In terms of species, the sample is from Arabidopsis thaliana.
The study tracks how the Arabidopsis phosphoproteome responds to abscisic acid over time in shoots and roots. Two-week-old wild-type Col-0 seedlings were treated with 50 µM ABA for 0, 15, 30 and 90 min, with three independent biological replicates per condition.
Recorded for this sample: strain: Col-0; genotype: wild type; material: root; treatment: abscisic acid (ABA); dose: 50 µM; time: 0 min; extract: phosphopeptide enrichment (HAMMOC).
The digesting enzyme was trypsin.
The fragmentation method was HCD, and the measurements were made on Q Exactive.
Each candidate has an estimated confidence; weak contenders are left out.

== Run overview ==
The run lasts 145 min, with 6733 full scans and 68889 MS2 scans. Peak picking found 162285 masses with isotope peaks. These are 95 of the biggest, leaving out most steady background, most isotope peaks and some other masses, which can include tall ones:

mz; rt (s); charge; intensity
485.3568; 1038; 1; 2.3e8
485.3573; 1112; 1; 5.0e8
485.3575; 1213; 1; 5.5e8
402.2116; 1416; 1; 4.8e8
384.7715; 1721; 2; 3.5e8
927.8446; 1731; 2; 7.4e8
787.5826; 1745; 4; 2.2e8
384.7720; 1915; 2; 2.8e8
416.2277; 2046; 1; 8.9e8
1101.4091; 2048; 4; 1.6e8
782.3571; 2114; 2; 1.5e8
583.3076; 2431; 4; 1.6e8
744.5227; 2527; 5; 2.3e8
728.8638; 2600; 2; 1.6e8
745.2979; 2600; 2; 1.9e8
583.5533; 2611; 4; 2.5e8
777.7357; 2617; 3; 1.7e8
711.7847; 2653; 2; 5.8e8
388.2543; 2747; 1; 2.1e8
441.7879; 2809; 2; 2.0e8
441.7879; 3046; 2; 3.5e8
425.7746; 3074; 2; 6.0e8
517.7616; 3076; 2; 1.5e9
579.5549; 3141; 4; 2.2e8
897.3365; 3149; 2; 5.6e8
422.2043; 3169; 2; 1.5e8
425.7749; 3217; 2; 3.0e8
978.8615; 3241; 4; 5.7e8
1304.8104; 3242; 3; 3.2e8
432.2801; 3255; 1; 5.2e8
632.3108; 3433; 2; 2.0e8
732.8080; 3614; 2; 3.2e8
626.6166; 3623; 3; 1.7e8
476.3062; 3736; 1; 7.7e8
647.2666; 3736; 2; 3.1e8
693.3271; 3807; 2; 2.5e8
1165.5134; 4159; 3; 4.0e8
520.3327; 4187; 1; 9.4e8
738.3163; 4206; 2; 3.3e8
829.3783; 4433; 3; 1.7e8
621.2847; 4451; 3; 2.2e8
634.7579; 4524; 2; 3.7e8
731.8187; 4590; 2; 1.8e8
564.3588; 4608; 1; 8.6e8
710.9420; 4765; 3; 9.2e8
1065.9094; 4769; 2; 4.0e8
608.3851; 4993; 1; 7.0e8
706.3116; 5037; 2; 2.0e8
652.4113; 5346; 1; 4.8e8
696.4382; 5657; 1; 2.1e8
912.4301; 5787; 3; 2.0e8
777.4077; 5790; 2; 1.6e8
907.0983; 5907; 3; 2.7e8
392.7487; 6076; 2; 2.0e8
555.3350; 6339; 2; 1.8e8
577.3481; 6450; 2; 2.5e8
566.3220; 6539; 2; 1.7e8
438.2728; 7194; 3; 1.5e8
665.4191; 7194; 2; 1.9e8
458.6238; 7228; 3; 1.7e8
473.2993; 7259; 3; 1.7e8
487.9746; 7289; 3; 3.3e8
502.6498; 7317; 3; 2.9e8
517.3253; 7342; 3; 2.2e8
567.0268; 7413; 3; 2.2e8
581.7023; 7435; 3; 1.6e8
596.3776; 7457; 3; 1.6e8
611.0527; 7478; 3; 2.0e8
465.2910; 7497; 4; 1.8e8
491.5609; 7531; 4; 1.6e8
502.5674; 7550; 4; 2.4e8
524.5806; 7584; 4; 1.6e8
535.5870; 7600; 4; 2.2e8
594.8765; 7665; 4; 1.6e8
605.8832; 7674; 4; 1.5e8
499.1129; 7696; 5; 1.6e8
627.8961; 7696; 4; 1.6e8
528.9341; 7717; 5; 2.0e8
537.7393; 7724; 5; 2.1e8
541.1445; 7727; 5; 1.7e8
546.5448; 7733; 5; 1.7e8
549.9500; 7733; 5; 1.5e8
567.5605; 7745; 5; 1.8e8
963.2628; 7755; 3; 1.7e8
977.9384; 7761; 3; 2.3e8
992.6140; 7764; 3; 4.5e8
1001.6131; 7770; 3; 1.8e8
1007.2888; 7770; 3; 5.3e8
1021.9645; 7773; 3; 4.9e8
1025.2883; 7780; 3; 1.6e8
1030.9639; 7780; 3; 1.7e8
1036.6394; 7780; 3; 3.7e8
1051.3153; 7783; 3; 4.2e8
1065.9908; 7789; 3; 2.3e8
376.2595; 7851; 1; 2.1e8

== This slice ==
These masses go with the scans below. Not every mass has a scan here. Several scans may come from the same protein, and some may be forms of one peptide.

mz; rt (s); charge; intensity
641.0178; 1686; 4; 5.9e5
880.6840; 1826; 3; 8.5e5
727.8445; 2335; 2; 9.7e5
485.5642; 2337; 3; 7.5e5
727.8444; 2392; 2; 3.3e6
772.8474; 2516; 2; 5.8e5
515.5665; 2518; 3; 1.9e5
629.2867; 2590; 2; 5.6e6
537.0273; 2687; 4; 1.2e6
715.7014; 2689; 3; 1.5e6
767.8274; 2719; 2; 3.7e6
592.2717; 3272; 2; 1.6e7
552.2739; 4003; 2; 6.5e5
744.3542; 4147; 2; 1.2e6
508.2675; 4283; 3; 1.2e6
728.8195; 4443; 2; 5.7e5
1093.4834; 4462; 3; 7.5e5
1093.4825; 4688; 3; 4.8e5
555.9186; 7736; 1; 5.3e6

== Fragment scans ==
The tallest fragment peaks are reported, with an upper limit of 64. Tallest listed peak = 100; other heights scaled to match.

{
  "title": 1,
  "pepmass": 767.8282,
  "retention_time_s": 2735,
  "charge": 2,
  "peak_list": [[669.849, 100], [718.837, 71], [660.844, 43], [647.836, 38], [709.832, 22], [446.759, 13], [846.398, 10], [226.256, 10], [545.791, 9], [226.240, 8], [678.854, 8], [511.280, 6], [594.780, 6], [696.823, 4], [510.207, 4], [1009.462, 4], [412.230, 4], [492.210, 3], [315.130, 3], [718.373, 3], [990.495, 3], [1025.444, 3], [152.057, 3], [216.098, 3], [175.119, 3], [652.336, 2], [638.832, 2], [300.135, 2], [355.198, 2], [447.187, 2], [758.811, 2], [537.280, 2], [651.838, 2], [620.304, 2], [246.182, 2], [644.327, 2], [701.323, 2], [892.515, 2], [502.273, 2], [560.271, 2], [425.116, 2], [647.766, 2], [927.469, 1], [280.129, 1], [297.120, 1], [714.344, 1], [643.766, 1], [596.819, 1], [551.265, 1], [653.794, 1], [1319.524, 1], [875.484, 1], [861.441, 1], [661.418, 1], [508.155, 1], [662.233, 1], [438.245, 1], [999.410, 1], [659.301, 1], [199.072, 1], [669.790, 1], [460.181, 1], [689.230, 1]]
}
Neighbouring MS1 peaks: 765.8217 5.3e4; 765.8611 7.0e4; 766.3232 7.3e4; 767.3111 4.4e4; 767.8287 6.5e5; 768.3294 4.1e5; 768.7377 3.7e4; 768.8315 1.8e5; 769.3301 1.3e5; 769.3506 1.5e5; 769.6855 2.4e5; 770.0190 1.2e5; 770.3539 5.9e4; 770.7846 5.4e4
Peak identities:
| m/z | ion |
|---|---|
| 718.837 | precursor-H3PO4++ |
| 446.759 | y_8-H3PO4++ |
| 511.280 | y_9-H3PO4++ |
| 594.780 | y_10-H3PO4++ |
| 510.207 | y_4 |
| 412.230 | y_4-H3PO4 |
| 990.495 | y_8 |
| 1025.444 | b_8 |
| 175.119 | y_1 |
| 447.187 | b_4-H3PO4 |
| 758.811 | precursor-H2O++ |
| 892.515 | y_8-H3PO4 |
| 560.271 | y_9++ |
| 927.469 | b_8-H3PO4 |
| 643.766 | y_10++ |
| 551.265 | y_9-H2O++ |
Peptide: FTS[Phospho]EPNIRPAS[Phospho]R
Confidence: 90%
Source protein: Potassium channel AKT1 (AKT1, Q38998)

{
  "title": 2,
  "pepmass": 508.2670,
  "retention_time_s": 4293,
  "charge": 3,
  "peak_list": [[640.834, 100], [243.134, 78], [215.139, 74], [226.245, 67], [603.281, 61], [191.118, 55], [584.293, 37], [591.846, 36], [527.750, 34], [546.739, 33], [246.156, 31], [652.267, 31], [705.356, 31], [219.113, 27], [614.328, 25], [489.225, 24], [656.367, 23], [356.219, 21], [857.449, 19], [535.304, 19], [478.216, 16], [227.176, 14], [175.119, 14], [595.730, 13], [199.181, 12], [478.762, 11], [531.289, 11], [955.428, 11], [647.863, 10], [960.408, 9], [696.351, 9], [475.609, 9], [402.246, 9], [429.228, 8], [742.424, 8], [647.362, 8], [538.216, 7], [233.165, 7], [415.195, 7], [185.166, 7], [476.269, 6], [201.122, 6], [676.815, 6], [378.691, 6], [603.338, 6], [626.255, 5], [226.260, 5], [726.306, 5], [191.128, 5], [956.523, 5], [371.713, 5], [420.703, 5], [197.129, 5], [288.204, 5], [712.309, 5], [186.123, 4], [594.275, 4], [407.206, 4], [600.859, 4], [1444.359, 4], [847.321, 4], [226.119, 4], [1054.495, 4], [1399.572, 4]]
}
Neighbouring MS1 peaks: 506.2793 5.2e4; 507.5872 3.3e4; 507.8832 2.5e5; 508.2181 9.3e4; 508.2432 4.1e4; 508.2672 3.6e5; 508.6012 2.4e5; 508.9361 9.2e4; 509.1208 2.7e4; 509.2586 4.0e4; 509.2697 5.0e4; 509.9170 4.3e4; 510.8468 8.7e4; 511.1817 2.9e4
Peak identities:
| m/z | ion |
|---|---|
| 640.834 | y_10++ |
| 243.134 | b_2 |
| 215.139 | a_2 |
| 584.293 | y_9++ |
| 591.846 | y_10-H3PO4++ |
| 527.750 | y_8++ |
| 705.356 | y_11++ |
| 614.328 | y_5-H3PO4 |
| 656.367 | y_11-H3PO4++ |
| 356.219 | b_3 |
| 857.449 | y_7-H3PO4 |
| 535.304 | y_9-H3PO4++ |
| 478.216 | y_7++ |
| 227.176 | internal LL |
| 175.119 | y_1 |
| 199.181 | internal LL-CO |
| 478.762 | y_8-H3PO4++ |
| 531.289 | y_4 |
| 955.428 | y_7 |
| 696.351 | y_11-H2O++ |
| 475.609 | precursor-H3PO4+++ |
| 402.246 | y_3 |
| 429.228 | y_7-H3PO4++ |
| 742.424 | y_6-H3PO4 |
| 956.523 | y_8-H3PO4 |
| 371.713 | y_6-H3PO4++ |
| 420.703 | y_6++ |
| 288.204 | y_2 |
| 712.309 | y_5 |
| 1054.495 | y_8 |
Peptide: IELLVDKT[Phospho]ENLR
Confidence: 99%
Source protein: Vesicle-associated membrane protein 721 (VAMP721, Q9ZTW3) (or a close relative)

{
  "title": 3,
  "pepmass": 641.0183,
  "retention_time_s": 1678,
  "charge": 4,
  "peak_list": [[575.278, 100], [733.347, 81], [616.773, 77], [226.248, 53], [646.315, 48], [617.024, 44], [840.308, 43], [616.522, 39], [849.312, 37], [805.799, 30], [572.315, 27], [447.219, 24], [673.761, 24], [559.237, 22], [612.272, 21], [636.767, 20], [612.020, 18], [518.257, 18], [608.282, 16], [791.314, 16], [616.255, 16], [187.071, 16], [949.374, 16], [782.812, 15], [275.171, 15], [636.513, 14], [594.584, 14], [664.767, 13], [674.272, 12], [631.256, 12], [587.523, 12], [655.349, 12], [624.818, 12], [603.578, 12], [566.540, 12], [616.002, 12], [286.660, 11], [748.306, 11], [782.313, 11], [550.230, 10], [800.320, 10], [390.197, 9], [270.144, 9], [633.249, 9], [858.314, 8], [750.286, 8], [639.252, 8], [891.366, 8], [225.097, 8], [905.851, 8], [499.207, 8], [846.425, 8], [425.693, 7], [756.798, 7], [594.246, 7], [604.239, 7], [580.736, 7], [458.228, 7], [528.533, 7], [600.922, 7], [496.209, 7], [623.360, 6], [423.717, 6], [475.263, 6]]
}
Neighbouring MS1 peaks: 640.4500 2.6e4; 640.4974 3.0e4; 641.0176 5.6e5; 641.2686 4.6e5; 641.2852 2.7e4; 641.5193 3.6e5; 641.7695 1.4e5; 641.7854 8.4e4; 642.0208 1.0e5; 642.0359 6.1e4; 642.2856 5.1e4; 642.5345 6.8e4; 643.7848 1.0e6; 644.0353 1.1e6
Peak identities: none
Peptide: no peptide assigned

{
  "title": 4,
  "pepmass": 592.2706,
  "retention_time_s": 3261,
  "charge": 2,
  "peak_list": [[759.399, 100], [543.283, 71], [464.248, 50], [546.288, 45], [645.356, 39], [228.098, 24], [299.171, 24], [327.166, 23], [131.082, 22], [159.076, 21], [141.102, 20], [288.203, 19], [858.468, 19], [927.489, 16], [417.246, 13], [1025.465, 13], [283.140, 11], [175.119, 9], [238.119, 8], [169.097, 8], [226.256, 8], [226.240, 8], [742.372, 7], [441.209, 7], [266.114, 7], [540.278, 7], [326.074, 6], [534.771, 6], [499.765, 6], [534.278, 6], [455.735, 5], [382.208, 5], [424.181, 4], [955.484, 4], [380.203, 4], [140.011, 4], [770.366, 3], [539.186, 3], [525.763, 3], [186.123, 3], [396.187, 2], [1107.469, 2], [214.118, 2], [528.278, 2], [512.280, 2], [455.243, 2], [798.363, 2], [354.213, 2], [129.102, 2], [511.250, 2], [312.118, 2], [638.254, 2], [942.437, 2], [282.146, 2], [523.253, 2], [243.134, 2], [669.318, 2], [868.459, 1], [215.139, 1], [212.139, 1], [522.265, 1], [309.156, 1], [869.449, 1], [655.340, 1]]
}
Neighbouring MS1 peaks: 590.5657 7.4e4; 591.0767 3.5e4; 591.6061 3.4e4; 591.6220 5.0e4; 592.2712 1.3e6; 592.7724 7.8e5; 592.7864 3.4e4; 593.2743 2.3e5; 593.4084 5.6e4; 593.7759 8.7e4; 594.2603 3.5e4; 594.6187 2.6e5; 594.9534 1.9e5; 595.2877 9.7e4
Peak identities:
| m/z | ion |
|---|---|
| 759.399 | y_6 |
| 543.283 | precursor-H3PO4++ |
| 464.248 | y_8-H3PO4++ |
| 546.288 | y_4 |
| 645.356 | y_5 |
| 228.098 | b_3-H3PO4 |
| 327.166 | b_4-H3PO4 |
| 131.082 | a_2 |
| 159.076 | b_2 |
| 288.203 | y_2 |
| 858.468 | y_7 |
| 927.489 | y_8-H3PO4 |
| 417.246 | y_3 |
| 1025.465 | y_8 |
| 175.119 | y_1 |
| 742.372 | y_6-NH3 |
| 441.209 | b_5-H3PO4 |
| 540.278 | b_6-H3PO4 |
| 326.074 | b_3 |
| 499.765 | y_9-H3PO4++ |
| 380.203 | y_6++ |
| 539.186 | b_5 |
| 186.123 | internal VN-CO |
| 214.118 | internal VN |
| 528.278 | y_4-H2O |
| 798.363 | b_8-H3PO4 |
| 638.254 | b_6 |
| 243.134 | internal EL |
| 669.318 | b_7-H3PO4 |
| 215.139 | internal EL-CO |
Peptide: SAS[Phospho]VNVEELR
Confidence: 99%
Source protein: Phosphatidylinositol 4-phosphate 5-kinase 7 (PIP5K7, Q9SUI2)

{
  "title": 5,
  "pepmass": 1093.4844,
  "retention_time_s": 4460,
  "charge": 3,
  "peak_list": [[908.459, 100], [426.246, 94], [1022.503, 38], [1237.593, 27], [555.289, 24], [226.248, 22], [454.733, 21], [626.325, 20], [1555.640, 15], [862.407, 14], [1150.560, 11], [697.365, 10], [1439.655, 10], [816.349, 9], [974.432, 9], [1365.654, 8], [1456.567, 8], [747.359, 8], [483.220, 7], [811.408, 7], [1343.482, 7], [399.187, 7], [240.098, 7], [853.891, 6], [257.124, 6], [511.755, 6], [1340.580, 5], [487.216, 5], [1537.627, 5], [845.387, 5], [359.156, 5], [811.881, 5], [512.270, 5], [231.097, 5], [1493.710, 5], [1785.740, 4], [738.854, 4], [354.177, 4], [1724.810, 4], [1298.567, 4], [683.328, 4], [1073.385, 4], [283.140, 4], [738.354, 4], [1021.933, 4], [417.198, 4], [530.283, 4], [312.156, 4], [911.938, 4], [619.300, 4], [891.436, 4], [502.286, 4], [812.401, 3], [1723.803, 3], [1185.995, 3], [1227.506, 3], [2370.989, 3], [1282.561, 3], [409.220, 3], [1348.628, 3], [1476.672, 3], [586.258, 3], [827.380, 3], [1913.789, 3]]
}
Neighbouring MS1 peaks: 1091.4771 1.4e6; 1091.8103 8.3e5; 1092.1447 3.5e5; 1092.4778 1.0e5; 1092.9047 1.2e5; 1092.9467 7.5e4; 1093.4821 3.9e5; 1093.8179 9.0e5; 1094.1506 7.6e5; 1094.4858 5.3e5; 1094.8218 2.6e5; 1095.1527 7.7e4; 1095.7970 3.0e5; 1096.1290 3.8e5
Peak identities:
| m/z | ion |
|---|---|
| 908.459 | y_9 |
| 426.246 | y_4 |
| 1022.503 | y_10 |
| 1237.593 | y_12 |
| 555.289 | y_5 |
| 454.733 | y_9++ |
| 626.325 | y_6 |
| 1555.640 | b_14 |
| 862.407 | y_16++ |
| 1150.560 | y_11 |
| 697.365 | y_7 |
| 974.432 | b_9 |
| 1365.654 | y_13 |
| 1456.567 | b_13 |
| 747.359 | y_14++ |
| 483.220 | internal PNAAE |
| 811.408 | y_8 |
| 1343.482 | b_12 |
| 399.187 | b_4-H2O |
| 853.891 | y_16-NH3++ |
| 257.124 | internal QQ |
| 511.755 | y_10++ |
| 487.216 | internal TEQQ |
| 1537.627 | b_14-H2O |
| 845.387 | b_8 |
| 359.156 | internal TEQ |
| 811.881 | y_15++ |
| 512.270 | b_5-H2O |
| 231.097 | internal TE |
| 1493.710 | y_14 |
| 1785.740 | b_16 |
| 738.854 | y_14-H2O++ isotope |
| 354.177 | internal PNAA |
| 1724.810 | y_16 isotope |
| 683.328 | y_13++ |
| 283.140 | internal PNA |
| 738.354 | y_14-H2O++ |
| 417.198 | b_4 |
| 530.283 | b_5 |
| 312.156 | b_3-H2O |
| 911.938 | y_17++ |
| 619.300 | y_12++ |
| 891.436 | y_9-NH3 |
| 502.286 | a_5 |
| 1723.803 | y_16 |
| 2370.989 | b_21 |
| 409.220 | y_4-NH3 |
| 1348.628 | y_13-NH3 |
| 1476.672 | y_14-NH3 |
| 827.380 | b_8-H2O |
| 1913.789 | b_17 |
Peptide: ISESLGEEES[Phospho]SDLVTEQQSQNPNAAEPGPR
Confidence: 55%
Lower-ranked matches: ISESLGEEESS[Phospho]DLVTEQQSQNPNAAEPGPR - 45%
Source protein: Lysine-specific histone demethylase 1 homolog 1 (LDL1, Q8VXV7)

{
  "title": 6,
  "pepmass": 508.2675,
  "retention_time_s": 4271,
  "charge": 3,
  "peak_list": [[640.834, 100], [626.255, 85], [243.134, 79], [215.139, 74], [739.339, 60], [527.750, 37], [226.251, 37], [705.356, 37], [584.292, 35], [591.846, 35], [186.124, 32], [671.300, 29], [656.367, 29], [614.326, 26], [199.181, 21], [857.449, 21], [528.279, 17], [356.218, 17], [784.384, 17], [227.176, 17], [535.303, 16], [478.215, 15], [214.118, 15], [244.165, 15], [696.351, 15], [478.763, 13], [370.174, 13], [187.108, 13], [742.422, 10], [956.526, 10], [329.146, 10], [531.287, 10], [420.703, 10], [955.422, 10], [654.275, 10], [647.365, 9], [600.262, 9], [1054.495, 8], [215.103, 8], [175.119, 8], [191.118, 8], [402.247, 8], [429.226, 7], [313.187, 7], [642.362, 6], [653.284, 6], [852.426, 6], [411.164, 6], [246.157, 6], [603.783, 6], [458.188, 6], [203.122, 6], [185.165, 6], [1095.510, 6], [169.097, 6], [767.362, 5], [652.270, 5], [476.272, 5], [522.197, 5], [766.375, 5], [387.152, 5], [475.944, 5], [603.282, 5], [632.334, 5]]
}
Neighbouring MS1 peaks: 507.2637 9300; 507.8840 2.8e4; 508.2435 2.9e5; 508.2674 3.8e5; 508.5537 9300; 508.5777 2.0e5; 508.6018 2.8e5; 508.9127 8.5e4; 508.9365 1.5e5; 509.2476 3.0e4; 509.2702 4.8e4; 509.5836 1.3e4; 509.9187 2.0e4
The same precursor as scan 2 and at about the same time. Shared peaks include that scan's y_6++, y_7, y_7++, y_8, y_8++, y_9++, y_10++ and y_11++.
Peak identities:
| m/z | ion |
|---|---|
| 640.834 | y_10++ |
| 243.134 | b_2 |
| 215.139 | a_2 |
| 527.750 | y_8++ |
| 705.356 | y_11++ |
| 584.292 | y_9++ |
| 591.846 | y_10-H3PO4++ |
| 656.367 | y_11-H3PO4++ |
| 614.326 | y_5-H3PO4 |
| 199.181 | internal LL-CO |
| 857.449 | y_7-H3PO4 |
| 356.218 | b_3 |
| 227.176 | internal LL |
| 535.303 | y_9-H3PO4++ |
| 478.215 | y_7++ |
| 696.351 | y_11-H2O++ |
| 478.763 | y_8-H3PO4++ |
| 187.108 | internal VD-CO |
| 742.422 | y_6-H3PO4 |
| 531.287 | y_4 |
| 420.703 | y_6++ |
| 955.422 | y_7 |
| 1054.495 | y_8 |
| 215.103 | internal VD |
| 175.119 | y_1 |
| 402.247 | y_3 |
| 429.226 | y_7-H3PO4++ |
Peptide: IELLVDKT[Phospho]ENLR
Confidence: 99%
Source protein: Vesicle-associated membrane protein 721 (VAMP721, Q9ZTW3) (or a close relative)

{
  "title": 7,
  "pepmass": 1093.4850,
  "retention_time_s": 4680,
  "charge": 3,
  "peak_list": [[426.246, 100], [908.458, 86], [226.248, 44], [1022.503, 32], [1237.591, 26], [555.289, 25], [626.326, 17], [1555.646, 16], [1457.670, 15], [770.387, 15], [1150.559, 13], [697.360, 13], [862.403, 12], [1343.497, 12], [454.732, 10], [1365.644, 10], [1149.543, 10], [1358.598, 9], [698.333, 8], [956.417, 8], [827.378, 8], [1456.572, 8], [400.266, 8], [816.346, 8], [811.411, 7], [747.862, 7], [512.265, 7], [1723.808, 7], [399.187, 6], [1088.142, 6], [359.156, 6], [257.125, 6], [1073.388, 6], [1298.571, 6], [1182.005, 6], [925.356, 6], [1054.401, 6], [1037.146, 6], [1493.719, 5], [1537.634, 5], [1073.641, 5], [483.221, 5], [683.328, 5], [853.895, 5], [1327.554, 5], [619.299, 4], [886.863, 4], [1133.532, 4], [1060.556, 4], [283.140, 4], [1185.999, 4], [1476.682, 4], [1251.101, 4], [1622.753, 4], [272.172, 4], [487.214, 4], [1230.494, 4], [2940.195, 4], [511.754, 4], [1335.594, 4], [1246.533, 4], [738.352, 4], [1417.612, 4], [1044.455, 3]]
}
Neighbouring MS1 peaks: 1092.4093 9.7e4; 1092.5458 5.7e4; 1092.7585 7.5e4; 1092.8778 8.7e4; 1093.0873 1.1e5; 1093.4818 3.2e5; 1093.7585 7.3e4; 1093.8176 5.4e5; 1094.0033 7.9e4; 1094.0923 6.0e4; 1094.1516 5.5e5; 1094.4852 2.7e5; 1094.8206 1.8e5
Peak identities:
| m/z | ion |
|---|---|
| 426.246 | y_4 |
| 908.458 | y_9 |
| 1022.503 | y_10 |
| 1237.591 | y_12 |
| 555.289 | y_5 |
| 626.326 | y_6 |
| 1555.646 | b_14 |
| 1457.670 | b_14-H3PO4 |
| 1150.559 | y_11 |
| 697.360 | y_7 |
| 862.403 | y_16++ |
| 1343.497 | b_12 |
| 454.732 | y_9++ |
| 1365.644 | y_13 |
| 1358.598 | b_13-H3PO4 |
| 698.333 | b_7-H3PO4 |
| 956.417 | b_9-H3PO4 |
| 827.378 | b_8-H3PO4 |
| 1456.572 | b_13 |
| 811.411 | y_8 |
| 1723.808 | y_16 |
| 399.187 | b_4-H3PO4 |
| 359.156 | internal TEQ |
| 257.125 | internal QQ |
| 925.356 | b_8 |
| 1054.401 | b_9 |
| 1493.719 | y_14 |
| 1537.634 | b_14-H2O |
| 483.221 | internal PNAAE |
| 683.328 | y_13++ |
| 853.895 | y_16-NH3++ |
| 619.299 | y_12++ |
| 1133.532 | y_11-NH3 |
| 283.140 | internal PNA |
| 1476.682 | y_14-NH3 |
| 1622.753 | y_15 |
| 272.172 | y_2 |
| 487.214 | internal TEQQ |
| 511.754 | y_10++ |
| 738.352 | y_14-H2O++ |
Peptide: ISES[Phospho]LGEEESSDLVTEQQSQNPNAAEPGPR
Confidence: 55%
Lower-ranked matches: IS[Phospho]ESLGEEESSDLVTEQQSQNPNAAEPGPR - 40%
Source protein: Lysine-specific histone demethylase 1 homolog 1 (LDL1, Q8VXV7)

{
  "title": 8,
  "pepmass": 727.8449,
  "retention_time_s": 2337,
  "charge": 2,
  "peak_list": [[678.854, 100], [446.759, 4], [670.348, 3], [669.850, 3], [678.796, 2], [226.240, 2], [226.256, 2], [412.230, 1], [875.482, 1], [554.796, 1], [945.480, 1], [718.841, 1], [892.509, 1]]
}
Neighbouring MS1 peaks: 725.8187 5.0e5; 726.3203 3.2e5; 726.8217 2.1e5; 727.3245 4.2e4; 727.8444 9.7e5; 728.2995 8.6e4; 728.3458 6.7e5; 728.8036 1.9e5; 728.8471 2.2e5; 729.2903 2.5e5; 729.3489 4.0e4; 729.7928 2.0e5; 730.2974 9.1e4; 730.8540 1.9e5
Peak identities:
| m/z | ion |
|---|---|
| 678.854 | precursor-H3PO4++ |
| 446.759 | y_8-H3PO4++ |
| 412.230 | y_4-H3PO4 |
| 554.796 | y_10-H3PO4++ |
| 945.480 | b_8 |
| 718.841 | precursor-H2O++ |
| 892.509 | y_8-H3PO4 |
Peptide: FTSEPNIRPAS[Phospho]R
Confidence: 90%
Source protein: Potassium channel AKT1 (AKT1, Q38998)

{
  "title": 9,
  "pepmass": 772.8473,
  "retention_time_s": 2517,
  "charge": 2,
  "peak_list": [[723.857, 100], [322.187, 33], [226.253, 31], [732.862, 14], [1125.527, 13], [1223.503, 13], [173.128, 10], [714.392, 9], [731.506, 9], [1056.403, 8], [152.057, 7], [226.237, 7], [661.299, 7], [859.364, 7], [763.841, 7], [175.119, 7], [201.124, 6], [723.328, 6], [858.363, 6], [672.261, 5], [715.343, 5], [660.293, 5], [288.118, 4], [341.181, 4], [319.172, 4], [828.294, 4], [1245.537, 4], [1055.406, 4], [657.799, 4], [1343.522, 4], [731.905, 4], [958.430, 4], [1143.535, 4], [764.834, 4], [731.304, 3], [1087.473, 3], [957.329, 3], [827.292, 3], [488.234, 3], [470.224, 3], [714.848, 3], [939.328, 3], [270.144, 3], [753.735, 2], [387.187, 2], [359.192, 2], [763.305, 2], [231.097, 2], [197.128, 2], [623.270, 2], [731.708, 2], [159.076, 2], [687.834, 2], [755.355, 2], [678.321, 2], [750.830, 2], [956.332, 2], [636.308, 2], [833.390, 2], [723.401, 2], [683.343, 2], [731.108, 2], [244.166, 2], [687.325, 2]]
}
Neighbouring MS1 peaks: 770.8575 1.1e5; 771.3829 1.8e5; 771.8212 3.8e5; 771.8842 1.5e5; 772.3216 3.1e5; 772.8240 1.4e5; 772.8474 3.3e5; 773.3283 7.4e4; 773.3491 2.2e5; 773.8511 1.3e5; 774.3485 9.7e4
Peak identities:
| m/z | ion |
|---|---|
| 723.857 | precursor-H3PO4++ |
| 322.187 | y_2 |
| 1125.527 | b_10-H3PO4 |
| 1223.503 | b_10 |
| 763.841 | precursor-H2O++ |
| 175.119 | y_1 |
| 657.799 | y_10++ |
| 1087.473 | y_8 |
| 763.305 | b_6-H2O |
| 231.097 | b_2 |
| 636.308 | y_5 |
| 833.390 | y_7-H3PO4 |
| 683.343 | b_6-H3PO4 |
Peptide: TENLRS[Phospho]QAQDFR
Confidence: 99%
Source protein: Vesicle-associated membrane protein 721 (VAMP721, Q9ZTW3) (or a close relative)

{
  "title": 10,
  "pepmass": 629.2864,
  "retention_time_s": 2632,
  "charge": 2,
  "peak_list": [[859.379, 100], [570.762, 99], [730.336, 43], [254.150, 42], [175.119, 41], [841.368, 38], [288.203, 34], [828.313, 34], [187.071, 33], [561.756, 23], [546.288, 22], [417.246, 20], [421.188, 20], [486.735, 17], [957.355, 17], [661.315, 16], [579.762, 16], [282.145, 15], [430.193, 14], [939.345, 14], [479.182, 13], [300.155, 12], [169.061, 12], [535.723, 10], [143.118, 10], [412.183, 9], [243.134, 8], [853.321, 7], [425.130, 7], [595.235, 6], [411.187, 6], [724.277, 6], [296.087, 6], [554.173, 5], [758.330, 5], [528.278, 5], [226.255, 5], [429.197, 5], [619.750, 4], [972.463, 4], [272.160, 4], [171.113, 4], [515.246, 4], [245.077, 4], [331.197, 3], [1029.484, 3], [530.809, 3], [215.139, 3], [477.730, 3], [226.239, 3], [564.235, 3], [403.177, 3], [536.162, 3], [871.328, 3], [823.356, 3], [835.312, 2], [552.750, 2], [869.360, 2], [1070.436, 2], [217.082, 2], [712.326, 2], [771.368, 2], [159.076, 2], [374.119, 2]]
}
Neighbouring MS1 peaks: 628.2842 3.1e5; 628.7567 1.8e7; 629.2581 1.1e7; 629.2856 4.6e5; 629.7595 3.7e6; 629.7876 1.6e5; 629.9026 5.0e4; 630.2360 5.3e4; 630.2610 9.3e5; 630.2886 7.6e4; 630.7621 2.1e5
Peak identities: none
Peptide: unassigned

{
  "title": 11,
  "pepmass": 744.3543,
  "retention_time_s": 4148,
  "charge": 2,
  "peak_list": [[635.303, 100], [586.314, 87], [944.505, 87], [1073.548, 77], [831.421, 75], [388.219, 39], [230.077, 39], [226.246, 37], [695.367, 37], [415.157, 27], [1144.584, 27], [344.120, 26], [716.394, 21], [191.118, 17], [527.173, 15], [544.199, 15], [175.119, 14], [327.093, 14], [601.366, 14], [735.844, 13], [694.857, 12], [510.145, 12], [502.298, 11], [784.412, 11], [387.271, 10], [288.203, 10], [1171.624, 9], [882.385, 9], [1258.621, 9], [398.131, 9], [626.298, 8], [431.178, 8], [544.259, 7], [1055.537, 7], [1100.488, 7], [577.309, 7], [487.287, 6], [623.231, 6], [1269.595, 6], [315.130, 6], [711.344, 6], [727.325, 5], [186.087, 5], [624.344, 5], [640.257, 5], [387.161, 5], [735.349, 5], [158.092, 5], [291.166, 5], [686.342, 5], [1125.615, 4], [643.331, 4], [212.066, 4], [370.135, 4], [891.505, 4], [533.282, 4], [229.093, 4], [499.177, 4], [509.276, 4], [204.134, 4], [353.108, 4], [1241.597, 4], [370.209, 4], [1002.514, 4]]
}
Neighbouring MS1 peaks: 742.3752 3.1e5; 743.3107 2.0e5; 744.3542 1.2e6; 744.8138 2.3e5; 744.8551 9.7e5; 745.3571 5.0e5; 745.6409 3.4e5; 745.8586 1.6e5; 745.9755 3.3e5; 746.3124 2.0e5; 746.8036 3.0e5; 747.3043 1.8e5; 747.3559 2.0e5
Peak identities:
| m/z | ion |
|---|---|
| 944.505 | y_8 |
| 1073.548 | y_9 |
| 831.421 | y_7 |
| 230.077 | b_2 |
| 415.157 | b_4 |
| 1144.584 | y_10 |
| 344.120 | b_3 |
| 716.394 | y_6 |
| 527.173 | b_5-NH3 |
| 544.199 | b_5 |
| 175.119 | y_1 |
| 327.093 | b_3-NH3 |
| 601.366 | y_5 |
| 735.844 | precursor-NH3++ |
| 502.298 | y_4 |
| 387.271 | y_3 |
| 288.203 | y_2 |
| 1258.621 | y_11 |
| 398.131 | b_4-NH3 |
| 1055.537 | y_9-H2O |
| 315.130 | internal NAE |
| 186.087 | internal NA |
| 640.257 | b_6-NH3 |
| 387.161 | a_4 |
| 735.349 | precursor-H2O++ |
| 158.092 | y_1-NH3 |
| 212.066 | b_2-H2O |
| 229.093 | internal NN |
| 1241.597 | y_11-NH3 |
Peptide: DNNAEIDDVDVIR
Confidence: 99%
Source protein: Potassium channel AKT1 (AKT1, Q38998)

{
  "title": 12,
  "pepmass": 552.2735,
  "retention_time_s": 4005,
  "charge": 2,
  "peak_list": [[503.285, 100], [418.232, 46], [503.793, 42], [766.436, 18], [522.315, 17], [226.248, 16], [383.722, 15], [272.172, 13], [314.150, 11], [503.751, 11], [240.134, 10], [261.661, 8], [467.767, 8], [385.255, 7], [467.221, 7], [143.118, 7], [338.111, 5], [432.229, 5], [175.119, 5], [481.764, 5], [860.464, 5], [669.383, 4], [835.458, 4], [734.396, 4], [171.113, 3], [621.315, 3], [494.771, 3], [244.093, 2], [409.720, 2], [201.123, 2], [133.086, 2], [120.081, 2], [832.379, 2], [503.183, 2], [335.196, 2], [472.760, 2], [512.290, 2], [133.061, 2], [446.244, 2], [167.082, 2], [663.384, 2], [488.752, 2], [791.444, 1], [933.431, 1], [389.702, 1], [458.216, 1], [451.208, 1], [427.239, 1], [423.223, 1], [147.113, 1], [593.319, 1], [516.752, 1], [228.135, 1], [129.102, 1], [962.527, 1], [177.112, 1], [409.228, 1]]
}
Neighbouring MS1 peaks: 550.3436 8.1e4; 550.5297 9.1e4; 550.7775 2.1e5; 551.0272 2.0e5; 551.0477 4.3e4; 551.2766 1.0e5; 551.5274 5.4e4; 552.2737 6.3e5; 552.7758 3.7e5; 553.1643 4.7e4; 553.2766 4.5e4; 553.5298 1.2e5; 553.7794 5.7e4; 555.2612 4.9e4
Peak identities:
| m/z | ion |
|---|---|
| 503.285 | precursor-H3PO4++ |
| 418.232 | y_7-H3PO4++ |
| 766.436 | y_6 |
| 522.315 | y_4 |
| 383.722 | y_6++ |
| 272.172 | y_2 |
| 240.134 | b_3-H3PO4 |
| 261.661 | y_4++ |
| 467.767 | y_8-H3PO4++ |
| 385.255 | y_3 |
| 467.221 | y_7++ |
| 143.118 | a_2 |
| 338.111 | b_3 |
| 175.119 | y_1 |
| 669.383 | y_5 |
| 835.458 | y_7-H3PO4 |
| 734.396 | b_7-H3PO4 |
| 171.113 | b_2 |
| 621.315 | b_6-H3PO4 |
| 120.081 | imm(F) |
| 832.379 | b_7 |
| 335.196 | y_5++ |
| 933.431 | y_7 |
| 458.216 | y_7-H2O++ |
| 516.752 | y_8++ |
Peptide: AVS[Phospho]PFHLPR
Confidence: 99%
Source protein: Kinesin-like protein KIN-14F (KIN14F, Q8W1Y3)

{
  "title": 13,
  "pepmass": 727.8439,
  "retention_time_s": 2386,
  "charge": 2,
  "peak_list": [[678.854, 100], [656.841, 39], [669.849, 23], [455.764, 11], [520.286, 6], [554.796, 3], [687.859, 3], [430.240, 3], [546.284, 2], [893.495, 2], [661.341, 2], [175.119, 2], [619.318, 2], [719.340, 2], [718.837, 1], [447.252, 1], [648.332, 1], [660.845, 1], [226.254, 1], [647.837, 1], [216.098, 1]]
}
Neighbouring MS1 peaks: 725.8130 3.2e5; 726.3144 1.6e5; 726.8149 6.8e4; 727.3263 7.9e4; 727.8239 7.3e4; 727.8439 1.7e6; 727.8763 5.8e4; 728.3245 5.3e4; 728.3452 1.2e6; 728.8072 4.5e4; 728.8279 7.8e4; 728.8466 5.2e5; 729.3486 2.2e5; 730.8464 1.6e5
Against scan 1, the neutral mass is about 79.97 Da lighter. The peaks in common include that scan's y_1. Moved by the same mass, divided by the ion's charge: scan 1's y_4 to 430.240, y_9++ to 520.286.
Peak identities:
| m/z | ion |
|---|---|
| 678.854 | precursor-H3PO4++ |
| 455.764 | y_8++ |
| 520.286 | y_9++ |
| 554.796 | y_10-H3PO4++ |
| 430.240 | y_4 |
| 893.495 | y_8-NH3 |
| 175.119 | y_1 |
| 719.340 | precursor-NH3++ |
| 718.837 | precursor-H2O++ |
| 447.252 | y_8-NH3++ |
Peptide: FTS[Phospho]EPNIRPASR
Confidence: 85%
Lower-ranked matches: something unlisted - 15%
Source protein: Potassium channel AKT1 (AKT1, Q38998)

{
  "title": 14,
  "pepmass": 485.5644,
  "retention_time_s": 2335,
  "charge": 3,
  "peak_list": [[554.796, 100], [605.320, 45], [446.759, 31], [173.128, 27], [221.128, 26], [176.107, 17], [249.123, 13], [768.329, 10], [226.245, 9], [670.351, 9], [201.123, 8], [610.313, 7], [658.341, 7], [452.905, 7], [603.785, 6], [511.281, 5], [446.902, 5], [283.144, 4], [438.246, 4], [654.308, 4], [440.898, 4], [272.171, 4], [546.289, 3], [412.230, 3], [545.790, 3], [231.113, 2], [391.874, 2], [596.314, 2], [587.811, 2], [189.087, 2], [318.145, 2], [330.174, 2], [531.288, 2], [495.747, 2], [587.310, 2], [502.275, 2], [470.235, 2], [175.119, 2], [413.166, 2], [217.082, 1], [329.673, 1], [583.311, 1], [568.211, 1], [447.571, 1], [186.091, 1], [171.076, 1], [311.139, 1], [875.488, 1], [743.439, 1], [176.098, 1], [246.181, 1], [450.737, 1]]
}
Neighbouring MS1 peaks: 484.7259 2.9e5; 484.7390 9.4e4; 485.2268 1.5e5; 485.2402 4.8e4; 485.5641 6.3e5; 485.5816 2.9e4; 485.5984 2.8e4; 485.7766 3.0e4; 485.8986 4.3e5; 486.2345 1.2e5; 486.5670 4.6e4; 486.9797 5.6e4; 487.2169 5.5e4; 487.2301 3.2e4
Peak identities:
| m/z | ion |
|---|---|
| 554.796 | y_10-H3PO4++ |
| 605.320 | y_11-H3PO4++ |
| 446.759 | y_8-H3PO4++ |
| 221.128 | a_2 |
| 249.123 | b_2 |
| 452.905 | precursor-H3PO4+++ |
| 603.785 | y_10++ |
| 511.281 | y_9-H3PO4++ |
| 654.308 | y_11++ |
| 412.230 | y_4-H3PO4 |
| 231.113 | b_2-H2O |
| 189.087 | internal TS |
| 318.145 | b_3-H2O |
| 495.747 | y_8++ |
| 175.119 | y_1 |
| 217.082 | internal SE |
| 171.076 | internal TS-H2O |
Peptide: FTSEPNIRPAS[Phospho]R
Confidence: 99%
Source protein: Potassium channel AKT1 (AKT1, Q38998)

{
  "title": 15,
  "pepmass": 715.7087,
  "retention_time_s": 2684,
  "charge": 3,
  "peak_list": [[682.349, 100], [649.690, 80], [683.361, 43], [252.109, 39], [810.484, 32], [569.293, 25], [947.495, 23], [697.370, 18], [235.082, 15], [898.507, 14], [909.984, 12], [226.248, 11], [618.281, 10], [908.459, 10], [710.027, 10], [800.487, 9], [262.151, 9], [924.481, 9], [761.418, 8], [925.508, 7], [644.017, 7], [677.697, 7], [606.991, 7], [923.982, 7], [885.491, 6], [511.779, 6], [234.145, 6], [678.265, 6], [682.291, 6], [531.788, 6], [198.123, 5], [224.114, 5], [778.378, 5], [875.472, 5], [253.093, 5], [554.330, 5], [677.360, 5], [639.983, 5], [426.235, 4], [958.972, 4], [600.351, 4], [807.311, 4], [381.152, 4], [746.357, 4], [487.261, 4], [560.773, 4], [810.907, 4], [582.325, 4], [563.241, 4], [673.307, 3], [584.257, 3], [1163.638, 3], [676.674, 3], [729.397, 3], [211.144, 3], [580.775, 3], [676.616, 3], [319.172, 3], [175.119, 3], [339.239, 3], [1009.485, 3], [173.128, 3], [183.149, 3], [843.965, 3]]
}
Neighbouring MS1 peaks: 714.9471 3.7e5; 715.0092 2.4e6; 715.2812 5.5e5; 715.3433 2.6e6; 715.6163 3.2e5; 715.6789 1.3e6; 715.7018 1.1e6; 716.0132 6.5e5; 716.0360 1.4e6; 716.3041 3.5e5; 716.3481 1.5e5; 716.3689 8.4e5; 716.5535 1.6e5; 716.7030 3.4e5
Peak identities:
| m/z | ion |
|---|---|
| 252.109 | b_2 |
| 947.495 | y_17++ |
| 235.082 | b_2-NH3 |
| 898.507 | y_17-H3PO4++ |
| 710.027 | precursor-NH3+++ |
| 800.487 | y_8 |
| 234.145 | y_2 |
| 224.114 | a_2 |
| 778.378 | y_14++ |
| 582.325 | y_11++ |
| 673.307 | b_11++ |
| 1163.638 | y_11 |
| 729.397 | y_14-H3PO4++ |
| 339.239 | internal PIK |
Peptide: NHPIKPQS[Phospho]PEHPGSVILSK
Confidence: 50%
Lower-ranked matches: something unlisted - 50%
Source protein: tRNA (guanine(26)-N(2))-dimethyltransferase 1 (At5g15810, Q9LFU5), if the peptide is right

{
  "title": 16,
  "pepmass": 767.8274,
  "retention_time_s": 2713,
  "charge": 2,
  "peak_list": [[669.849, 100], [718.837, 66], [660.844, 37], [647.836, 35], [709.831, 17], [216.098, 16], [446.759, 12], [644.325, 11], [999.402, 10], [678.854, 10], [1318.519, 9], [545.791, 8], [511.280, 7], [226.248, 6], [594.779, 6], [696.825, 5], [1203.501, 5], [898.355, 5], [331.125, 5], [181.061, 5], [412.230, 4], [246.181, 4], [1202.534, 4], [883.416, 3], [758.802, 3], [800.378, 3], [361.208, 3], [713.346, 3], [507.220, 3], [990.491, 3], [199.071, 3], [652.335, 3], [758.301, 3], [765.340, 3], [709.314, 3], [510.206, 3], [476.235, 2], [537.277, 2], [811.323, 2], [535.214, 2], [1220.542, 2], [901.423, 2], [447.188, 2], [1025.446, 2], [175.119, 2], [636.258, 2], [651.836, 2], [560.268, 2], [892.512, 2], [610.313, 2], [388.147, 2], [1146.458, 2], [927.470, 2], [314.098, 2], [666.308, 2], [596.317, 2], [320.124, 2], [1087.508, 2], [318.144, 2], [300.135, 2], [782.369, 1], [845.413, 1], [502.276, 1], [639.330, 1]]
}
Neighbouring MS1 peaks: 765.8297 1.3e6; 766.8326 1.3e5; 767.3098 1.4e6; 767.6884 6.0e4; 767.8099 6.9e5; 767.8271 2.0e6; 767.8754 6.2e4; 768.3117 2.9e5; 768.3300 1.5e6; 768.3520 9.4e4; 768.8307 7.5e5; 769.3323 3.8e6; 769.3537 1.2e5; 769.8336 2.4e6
The same precursor as scan 1 and at about the same time. Recurring here: scan 1's b_8, y_1, y_4, y_8 and y_9++.
Peak identities:
| m/z | ion |
|---|---|
| 718.837 | precursor-H3PO4++ |
| 446.759 | y_8-H3PO4++ |
| 511.280 | y_9-H3PO4++ |
| 594.779 | y_10-H3PO4++ |
| 412.230 | y_4-H3PO4 |
| 990.491 | y_8 |
| 510.206 | y_4 |
| 447.188 | b_4-H3PO4 |
| 1025.446 | b_8 |
| 175.119 | y_1 |
| 560.268 | y_9++ |
| 892.512 | y_8-H3PO4 |
| 927.470 | b_8-H3PO4 |
| 666.308 | y_5 |
| 318.144 | b_3-H3PO4 |
Peptide: FTS[Phospho]EPNIRPAS[Phospho]R
Confidence: 98%
Source protein: Potassium channel AKT1 (AKT1, Q38998)

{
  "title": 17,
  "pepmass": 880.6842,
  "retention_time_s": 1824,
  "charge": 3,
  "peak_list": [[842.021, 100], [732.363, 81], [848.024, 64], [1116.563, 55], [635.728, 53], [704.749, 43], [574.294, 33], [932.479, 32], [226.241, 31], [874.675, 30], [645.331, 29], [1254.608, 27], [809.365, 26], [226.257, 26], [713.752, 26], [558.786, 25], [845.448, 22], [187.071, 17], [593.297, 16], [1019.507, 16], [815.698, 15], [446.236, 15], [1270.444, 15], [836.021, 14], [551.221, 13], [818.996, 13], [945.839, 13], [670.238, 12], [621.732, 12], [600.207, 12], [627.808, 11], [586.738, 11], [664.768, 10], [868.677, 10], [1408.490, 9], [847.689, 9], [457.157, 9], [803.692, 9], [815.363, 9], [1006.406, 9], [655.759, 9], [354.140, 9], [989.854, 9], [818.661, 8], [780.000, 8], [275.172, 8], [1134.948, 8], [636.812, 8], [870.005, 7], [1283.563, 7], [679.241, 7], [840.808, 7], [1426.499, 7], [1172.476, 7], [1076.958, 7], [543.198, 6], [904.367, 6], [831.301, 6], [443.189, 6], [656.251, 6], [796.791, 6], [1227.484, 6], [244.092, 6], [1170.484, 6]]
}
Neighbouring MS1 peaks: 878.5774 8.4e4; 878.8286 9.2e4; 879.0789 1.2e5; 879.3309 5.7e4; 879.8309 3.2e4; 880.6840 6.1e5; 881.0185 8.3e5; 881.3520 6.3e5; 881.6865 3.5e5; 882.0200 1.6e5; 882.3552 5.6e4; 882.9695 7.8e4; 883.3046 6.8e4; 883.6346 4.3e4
Peak identities:
| m/z | ion |
|---|---|
| 732.363 | y_9 |
| 848.024 | precursor-H3PO4+++ |
| 1116.563 | y_13 |
| 635.728 | b_13++ |
| 574.294 | y_7 |
| 932.479 | y_11 |
| 874.675 | precursor-H2O+++ |
| 645.331 | y_8 |
| 713.752 | b_15-H3PO4++ |
| 558.786 | y_13++ |
| 845.448 | y_10 |
| 187.071 | b_2 |
| 593.297 | y_14-H3PO4++ |
| 1019.507 | y_12 |
| 446.236 | y_5 |
| 1270.444 | b_13 |
| 551.221 | b_12-H3PO4++ |
| 818.996 | y_26+++ isotope |
| 945.839 | b_19-H2O++ |
| 670.238 | b_14-H2O++ |
| 600.207 | b_12++ |
| 586.738 | b_13-H3PO4++ |
| 1006.406 | y_20++ |
| 354.140 | b_5-H2O |
| 818.661 | y_26+++ |
| 275.172 | y_3 |
| 1134.948 | y_23++ |
| 636.812 | y_15-H3PO4++ |
| 1283.563 | y_14 |
| 679.241 | b_14++ |
| 1426.499 | b_15-H3PO4 |
| 1172.476 | b_13-H3PO4 |
| 443.189 | b_6 |
| 1227.484 | y_26++ |
| 244.092 | b_3 |
Peptide: GEGGAAADHHS[Phospho]EASS[Phospho]PSSLSAGAGNGAK
Confidence: 95%
Source protein: Regulator of nonsense transcripts 1 homolog (UPF1, Q9FJR0)

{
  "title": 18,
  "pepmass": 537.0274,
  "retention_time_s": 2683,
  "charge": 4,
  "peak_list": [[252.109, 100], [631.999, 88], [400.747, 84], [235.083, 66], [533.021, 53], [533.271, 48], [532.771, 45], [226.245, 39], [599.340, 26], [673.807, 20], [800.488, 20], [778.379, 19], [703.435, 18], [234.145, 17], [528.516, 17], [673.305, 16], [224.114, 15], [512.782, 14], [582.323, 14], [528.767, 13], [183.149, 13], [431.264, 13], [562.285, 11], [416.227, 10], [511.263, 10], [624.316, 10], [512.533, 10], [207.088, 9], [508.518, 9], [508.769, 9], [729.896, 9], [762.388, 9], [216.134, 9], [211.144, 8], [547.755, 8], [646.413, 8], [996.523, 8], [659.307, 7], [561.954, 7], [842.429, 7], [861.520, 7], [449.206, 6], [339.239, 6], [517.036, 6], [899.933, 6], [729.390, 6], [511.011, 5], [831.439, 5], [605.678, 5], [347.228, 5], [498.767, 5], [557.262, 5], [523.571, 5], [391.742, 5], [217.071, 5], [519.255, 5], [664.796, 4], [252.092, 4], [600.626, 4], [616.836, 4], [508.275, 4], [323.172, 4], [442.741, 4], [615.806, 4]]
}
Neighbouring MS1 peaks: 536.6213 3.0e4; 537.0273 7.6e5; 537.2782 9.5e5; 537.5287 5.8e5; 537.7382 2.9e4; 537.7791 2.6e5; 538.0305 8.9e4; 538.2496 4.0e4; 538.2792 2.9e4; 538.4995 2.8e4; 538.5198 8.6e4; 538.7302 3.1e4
Peak identities:
| m/z | ion |
|---|---|
| 252.109 | b_2 |
| 631.999 | y_17+++ |
| 400.747 | y_8++ |
| 235.083 | b_2-NH3 |
| 533.021 | precursor-NH3++++ isotope |
| 533.271 | precursor-NH3++++ 2nd isotope |
| 532.771 | precursor-NH3++++ |
| 673.807 | b_11++ isotope |
| 800.488 | y_8 |
| 778.379 | y_14++ |
| 703.435 | y_7 |
| 234.145 | y_2 |
| 673.305 | b_11++ |
| 224.114 | a_2 |
| 512.782 | precursor-H3PO4++++ isotope |
| 582.323 | y_11++ |
| 183.149 | internal PI-CO |
| 562.285 | y_15+++ isotope |
| 624.316 | b_11-H3PO4++ |
| 512.533 | precursor-H3PO4++++ |
| 508.518 | y_18++++ |
| 508.769 | y_18++++ isotope |
| 729.896 | y_14-H3PO4++ isotope |
| 216.134 | y_2-H2O |
| 211.144 | internal PI |
| 646.413 | y_6 |
| 561.954 | y_15+++ |
| 842.429 | y_15++ |
| 449.206 | b_11+++ |
| 339.239 | internal PIK |
| 899.933 | b_16++ |
| 729.390 | y_14-H3PO4++ |
| 347.228 | y_3 |
| 391.742 | y_8-H2O++ |
| 519.255 | y_14+++ |
| 664.796 | b_11-NH3++ |
| 616.836 | y_12-H3PO4++ |
| 442.741 | b_8-H3PO4++ |
Peptide: NHPIKPQS[Phospho]PEHPGSVILSK
Confidence: 99%
Source protein: tRNA (guanine(26)-N(2))-dimethyltransferase 1 (At5g15810, Q9LFU5)

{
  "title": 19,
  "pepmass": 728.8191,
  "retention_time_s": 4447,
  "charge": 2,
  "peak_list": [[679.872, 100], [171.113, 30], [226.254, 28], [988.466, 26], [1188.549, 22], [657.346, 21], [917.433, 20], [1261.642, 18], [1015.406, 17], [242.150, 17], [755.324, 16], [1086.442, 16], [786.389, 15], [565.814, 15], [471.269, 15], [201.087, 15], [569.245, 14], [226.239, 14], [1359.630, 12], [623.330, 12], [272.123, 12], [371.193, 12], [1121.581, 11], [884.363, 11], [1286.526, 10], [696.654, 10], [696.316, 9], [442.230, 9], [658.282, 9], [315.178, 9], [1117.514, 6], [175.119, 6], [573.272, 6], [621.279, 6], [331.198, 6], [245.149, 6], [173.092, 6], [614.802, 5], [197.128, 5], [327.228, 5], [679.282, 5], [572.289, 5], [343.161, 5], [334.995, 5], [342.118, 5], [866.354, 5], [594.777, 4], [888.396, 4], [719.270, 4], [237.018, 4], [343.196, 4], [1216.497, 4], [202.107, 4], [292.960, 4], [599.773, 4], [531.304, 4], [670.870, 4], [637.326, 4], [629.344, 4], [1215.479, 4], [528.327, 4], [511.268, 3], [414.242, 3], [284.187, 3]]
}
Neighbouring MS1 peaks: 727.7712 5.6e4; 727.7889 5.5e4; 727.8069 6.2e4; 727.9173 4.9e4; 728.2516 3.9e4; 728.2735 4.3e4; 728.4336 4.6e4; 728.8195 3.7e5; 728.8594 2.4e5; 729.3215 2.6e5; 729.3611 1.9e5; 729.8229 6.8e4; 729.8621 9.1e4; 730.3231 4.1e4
Peak identities:
| m/z | ion |
|---|---|
| 171.113 | b_2 |
| 988.466 | y_9-H3PO4 |
| 1188.549 | y_11-H3PO4 |
| 657.346 | y_6-H3PO4 |
| 917.433 | y_8-H3PO4 |
| 1015.406 | y_8 |
| 242.150 | b_3 |
| 755.324 | y_6 |
| 1086.442 | y_9 |
| 786.389 | y_7-H3PO4 |
| 471.269 | y_5-H3PO4 |
| 201.087 | internal AE |
| 569.245 | y_5 |
| 272.123 | internal AEA |
| 371.193 | b_4 |
| 884.363 | y_7 |
| 1286.526 | y_11 |
| 442.230 | b_5 |
| 315.178 | y_3-H3PO4 |
| 1117.514 | y_10-H3PO4 |
| 175.119 | y_1 |
| 573.272 | b_6 |
| 173.092 | internal AE-CO |
| 342.118 | y_2 |
| 866.354 | y_7-H2O |
| 594.777 | y_11-H3PO4++ |
| 888.396 | b_8 |
| 343.196 | a_4 |
| 1215.479 | y_10 |
| 414.242 | y_4-H3PO4 |
Peptide: AVAEAMEWGVAS[Phospho]R
Confidence: 99%
Source protein: Probable serine/threonine-protein kinase PBL26 (PBL26, Q9SFT7)

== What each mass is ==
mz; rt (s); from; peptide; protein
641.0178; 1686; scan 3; unknown; -
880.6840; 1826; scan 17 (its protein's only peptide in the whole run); GEGGAAADHHS[Phospho]EASS[Phospho]PSSLSAGAGNGAK; UPF1 (rests on one peptide)
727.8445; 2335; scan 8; FTSEPNIRPAS[Phospho]R; AKT1
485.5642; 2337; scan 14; FTSEPNIRPAS[Phospho]R; AKT1
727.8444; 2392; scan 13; FTS[Phospho]EPNIRPASR; AKT1
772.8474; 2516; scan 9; TENLRS[Phospho]QAQDFR; VAMP721 (or a close relative)
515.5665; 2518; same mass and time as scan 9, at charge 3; TENLRS[Phospho]QAQDFR; VAMP721 (or a close relative)
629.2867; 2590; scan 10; unknown; -
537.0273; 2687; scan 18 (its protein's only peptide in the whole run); NHPIKPQS[Phospho]PEHPGSVILSK; At5g15810 (rests on one peptide)
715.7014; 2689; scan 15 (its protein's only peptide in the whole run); NHPIKPQS[Phospho]PEHPGSVILSK (uncertain); At5g15810, if the peptide is right (rests on one peptide)
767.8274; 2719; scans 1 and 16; FTS[Phospho]EPNIRPAS[Phospho]R; AKT1
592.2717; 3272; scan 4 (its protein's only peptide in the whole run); SAS[Phospho]VNVEELR; PIP5K7 (rests on one peptide)
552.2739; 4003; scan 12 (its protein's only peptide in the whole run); AVS[Phospho]PFHLPR; KIN14F (rests on one peptide)
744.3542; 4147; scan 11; DNNAEIDDVDVIR; AKT1
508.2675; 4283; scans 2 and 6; IELLVDKT[Phospho]ENLR; VAMP721 (or a close relative)
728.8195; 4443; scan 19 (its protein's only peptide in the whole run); AVAEAMEWGVAS[Phospho]R; PBL26 (rests on one peptide)
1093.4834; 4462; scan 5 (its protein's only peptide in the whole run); ISESLGEEES[Phospho]SDLVTEQQSQNPNAAEPGPR (site uncertain); LDL1 (rests on one peptide)
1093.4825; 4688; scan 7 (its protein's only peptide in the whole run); ISES[Phospho]LGEEESSDLVTEQQSQNPNAAEPGPR (site uncertain); LDL1 (rests on one peptide)
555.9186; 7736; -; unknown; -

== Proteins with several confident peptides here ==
- Scans 1, 8, 11, 13, 14 and 16: 2 peptides of Potassium channel AKT1 (AKT1, Q38998). These scans cover residues 730-741 and 834-846 of its 857 residues.
- Scans 2, 6 and 9: 2 peptides of Vesicle-associated membrane protein 721 (VAMP721, Q9ZTW3). These scans cover residues 159-177 of its 219 residues. Each could also come from a close relative.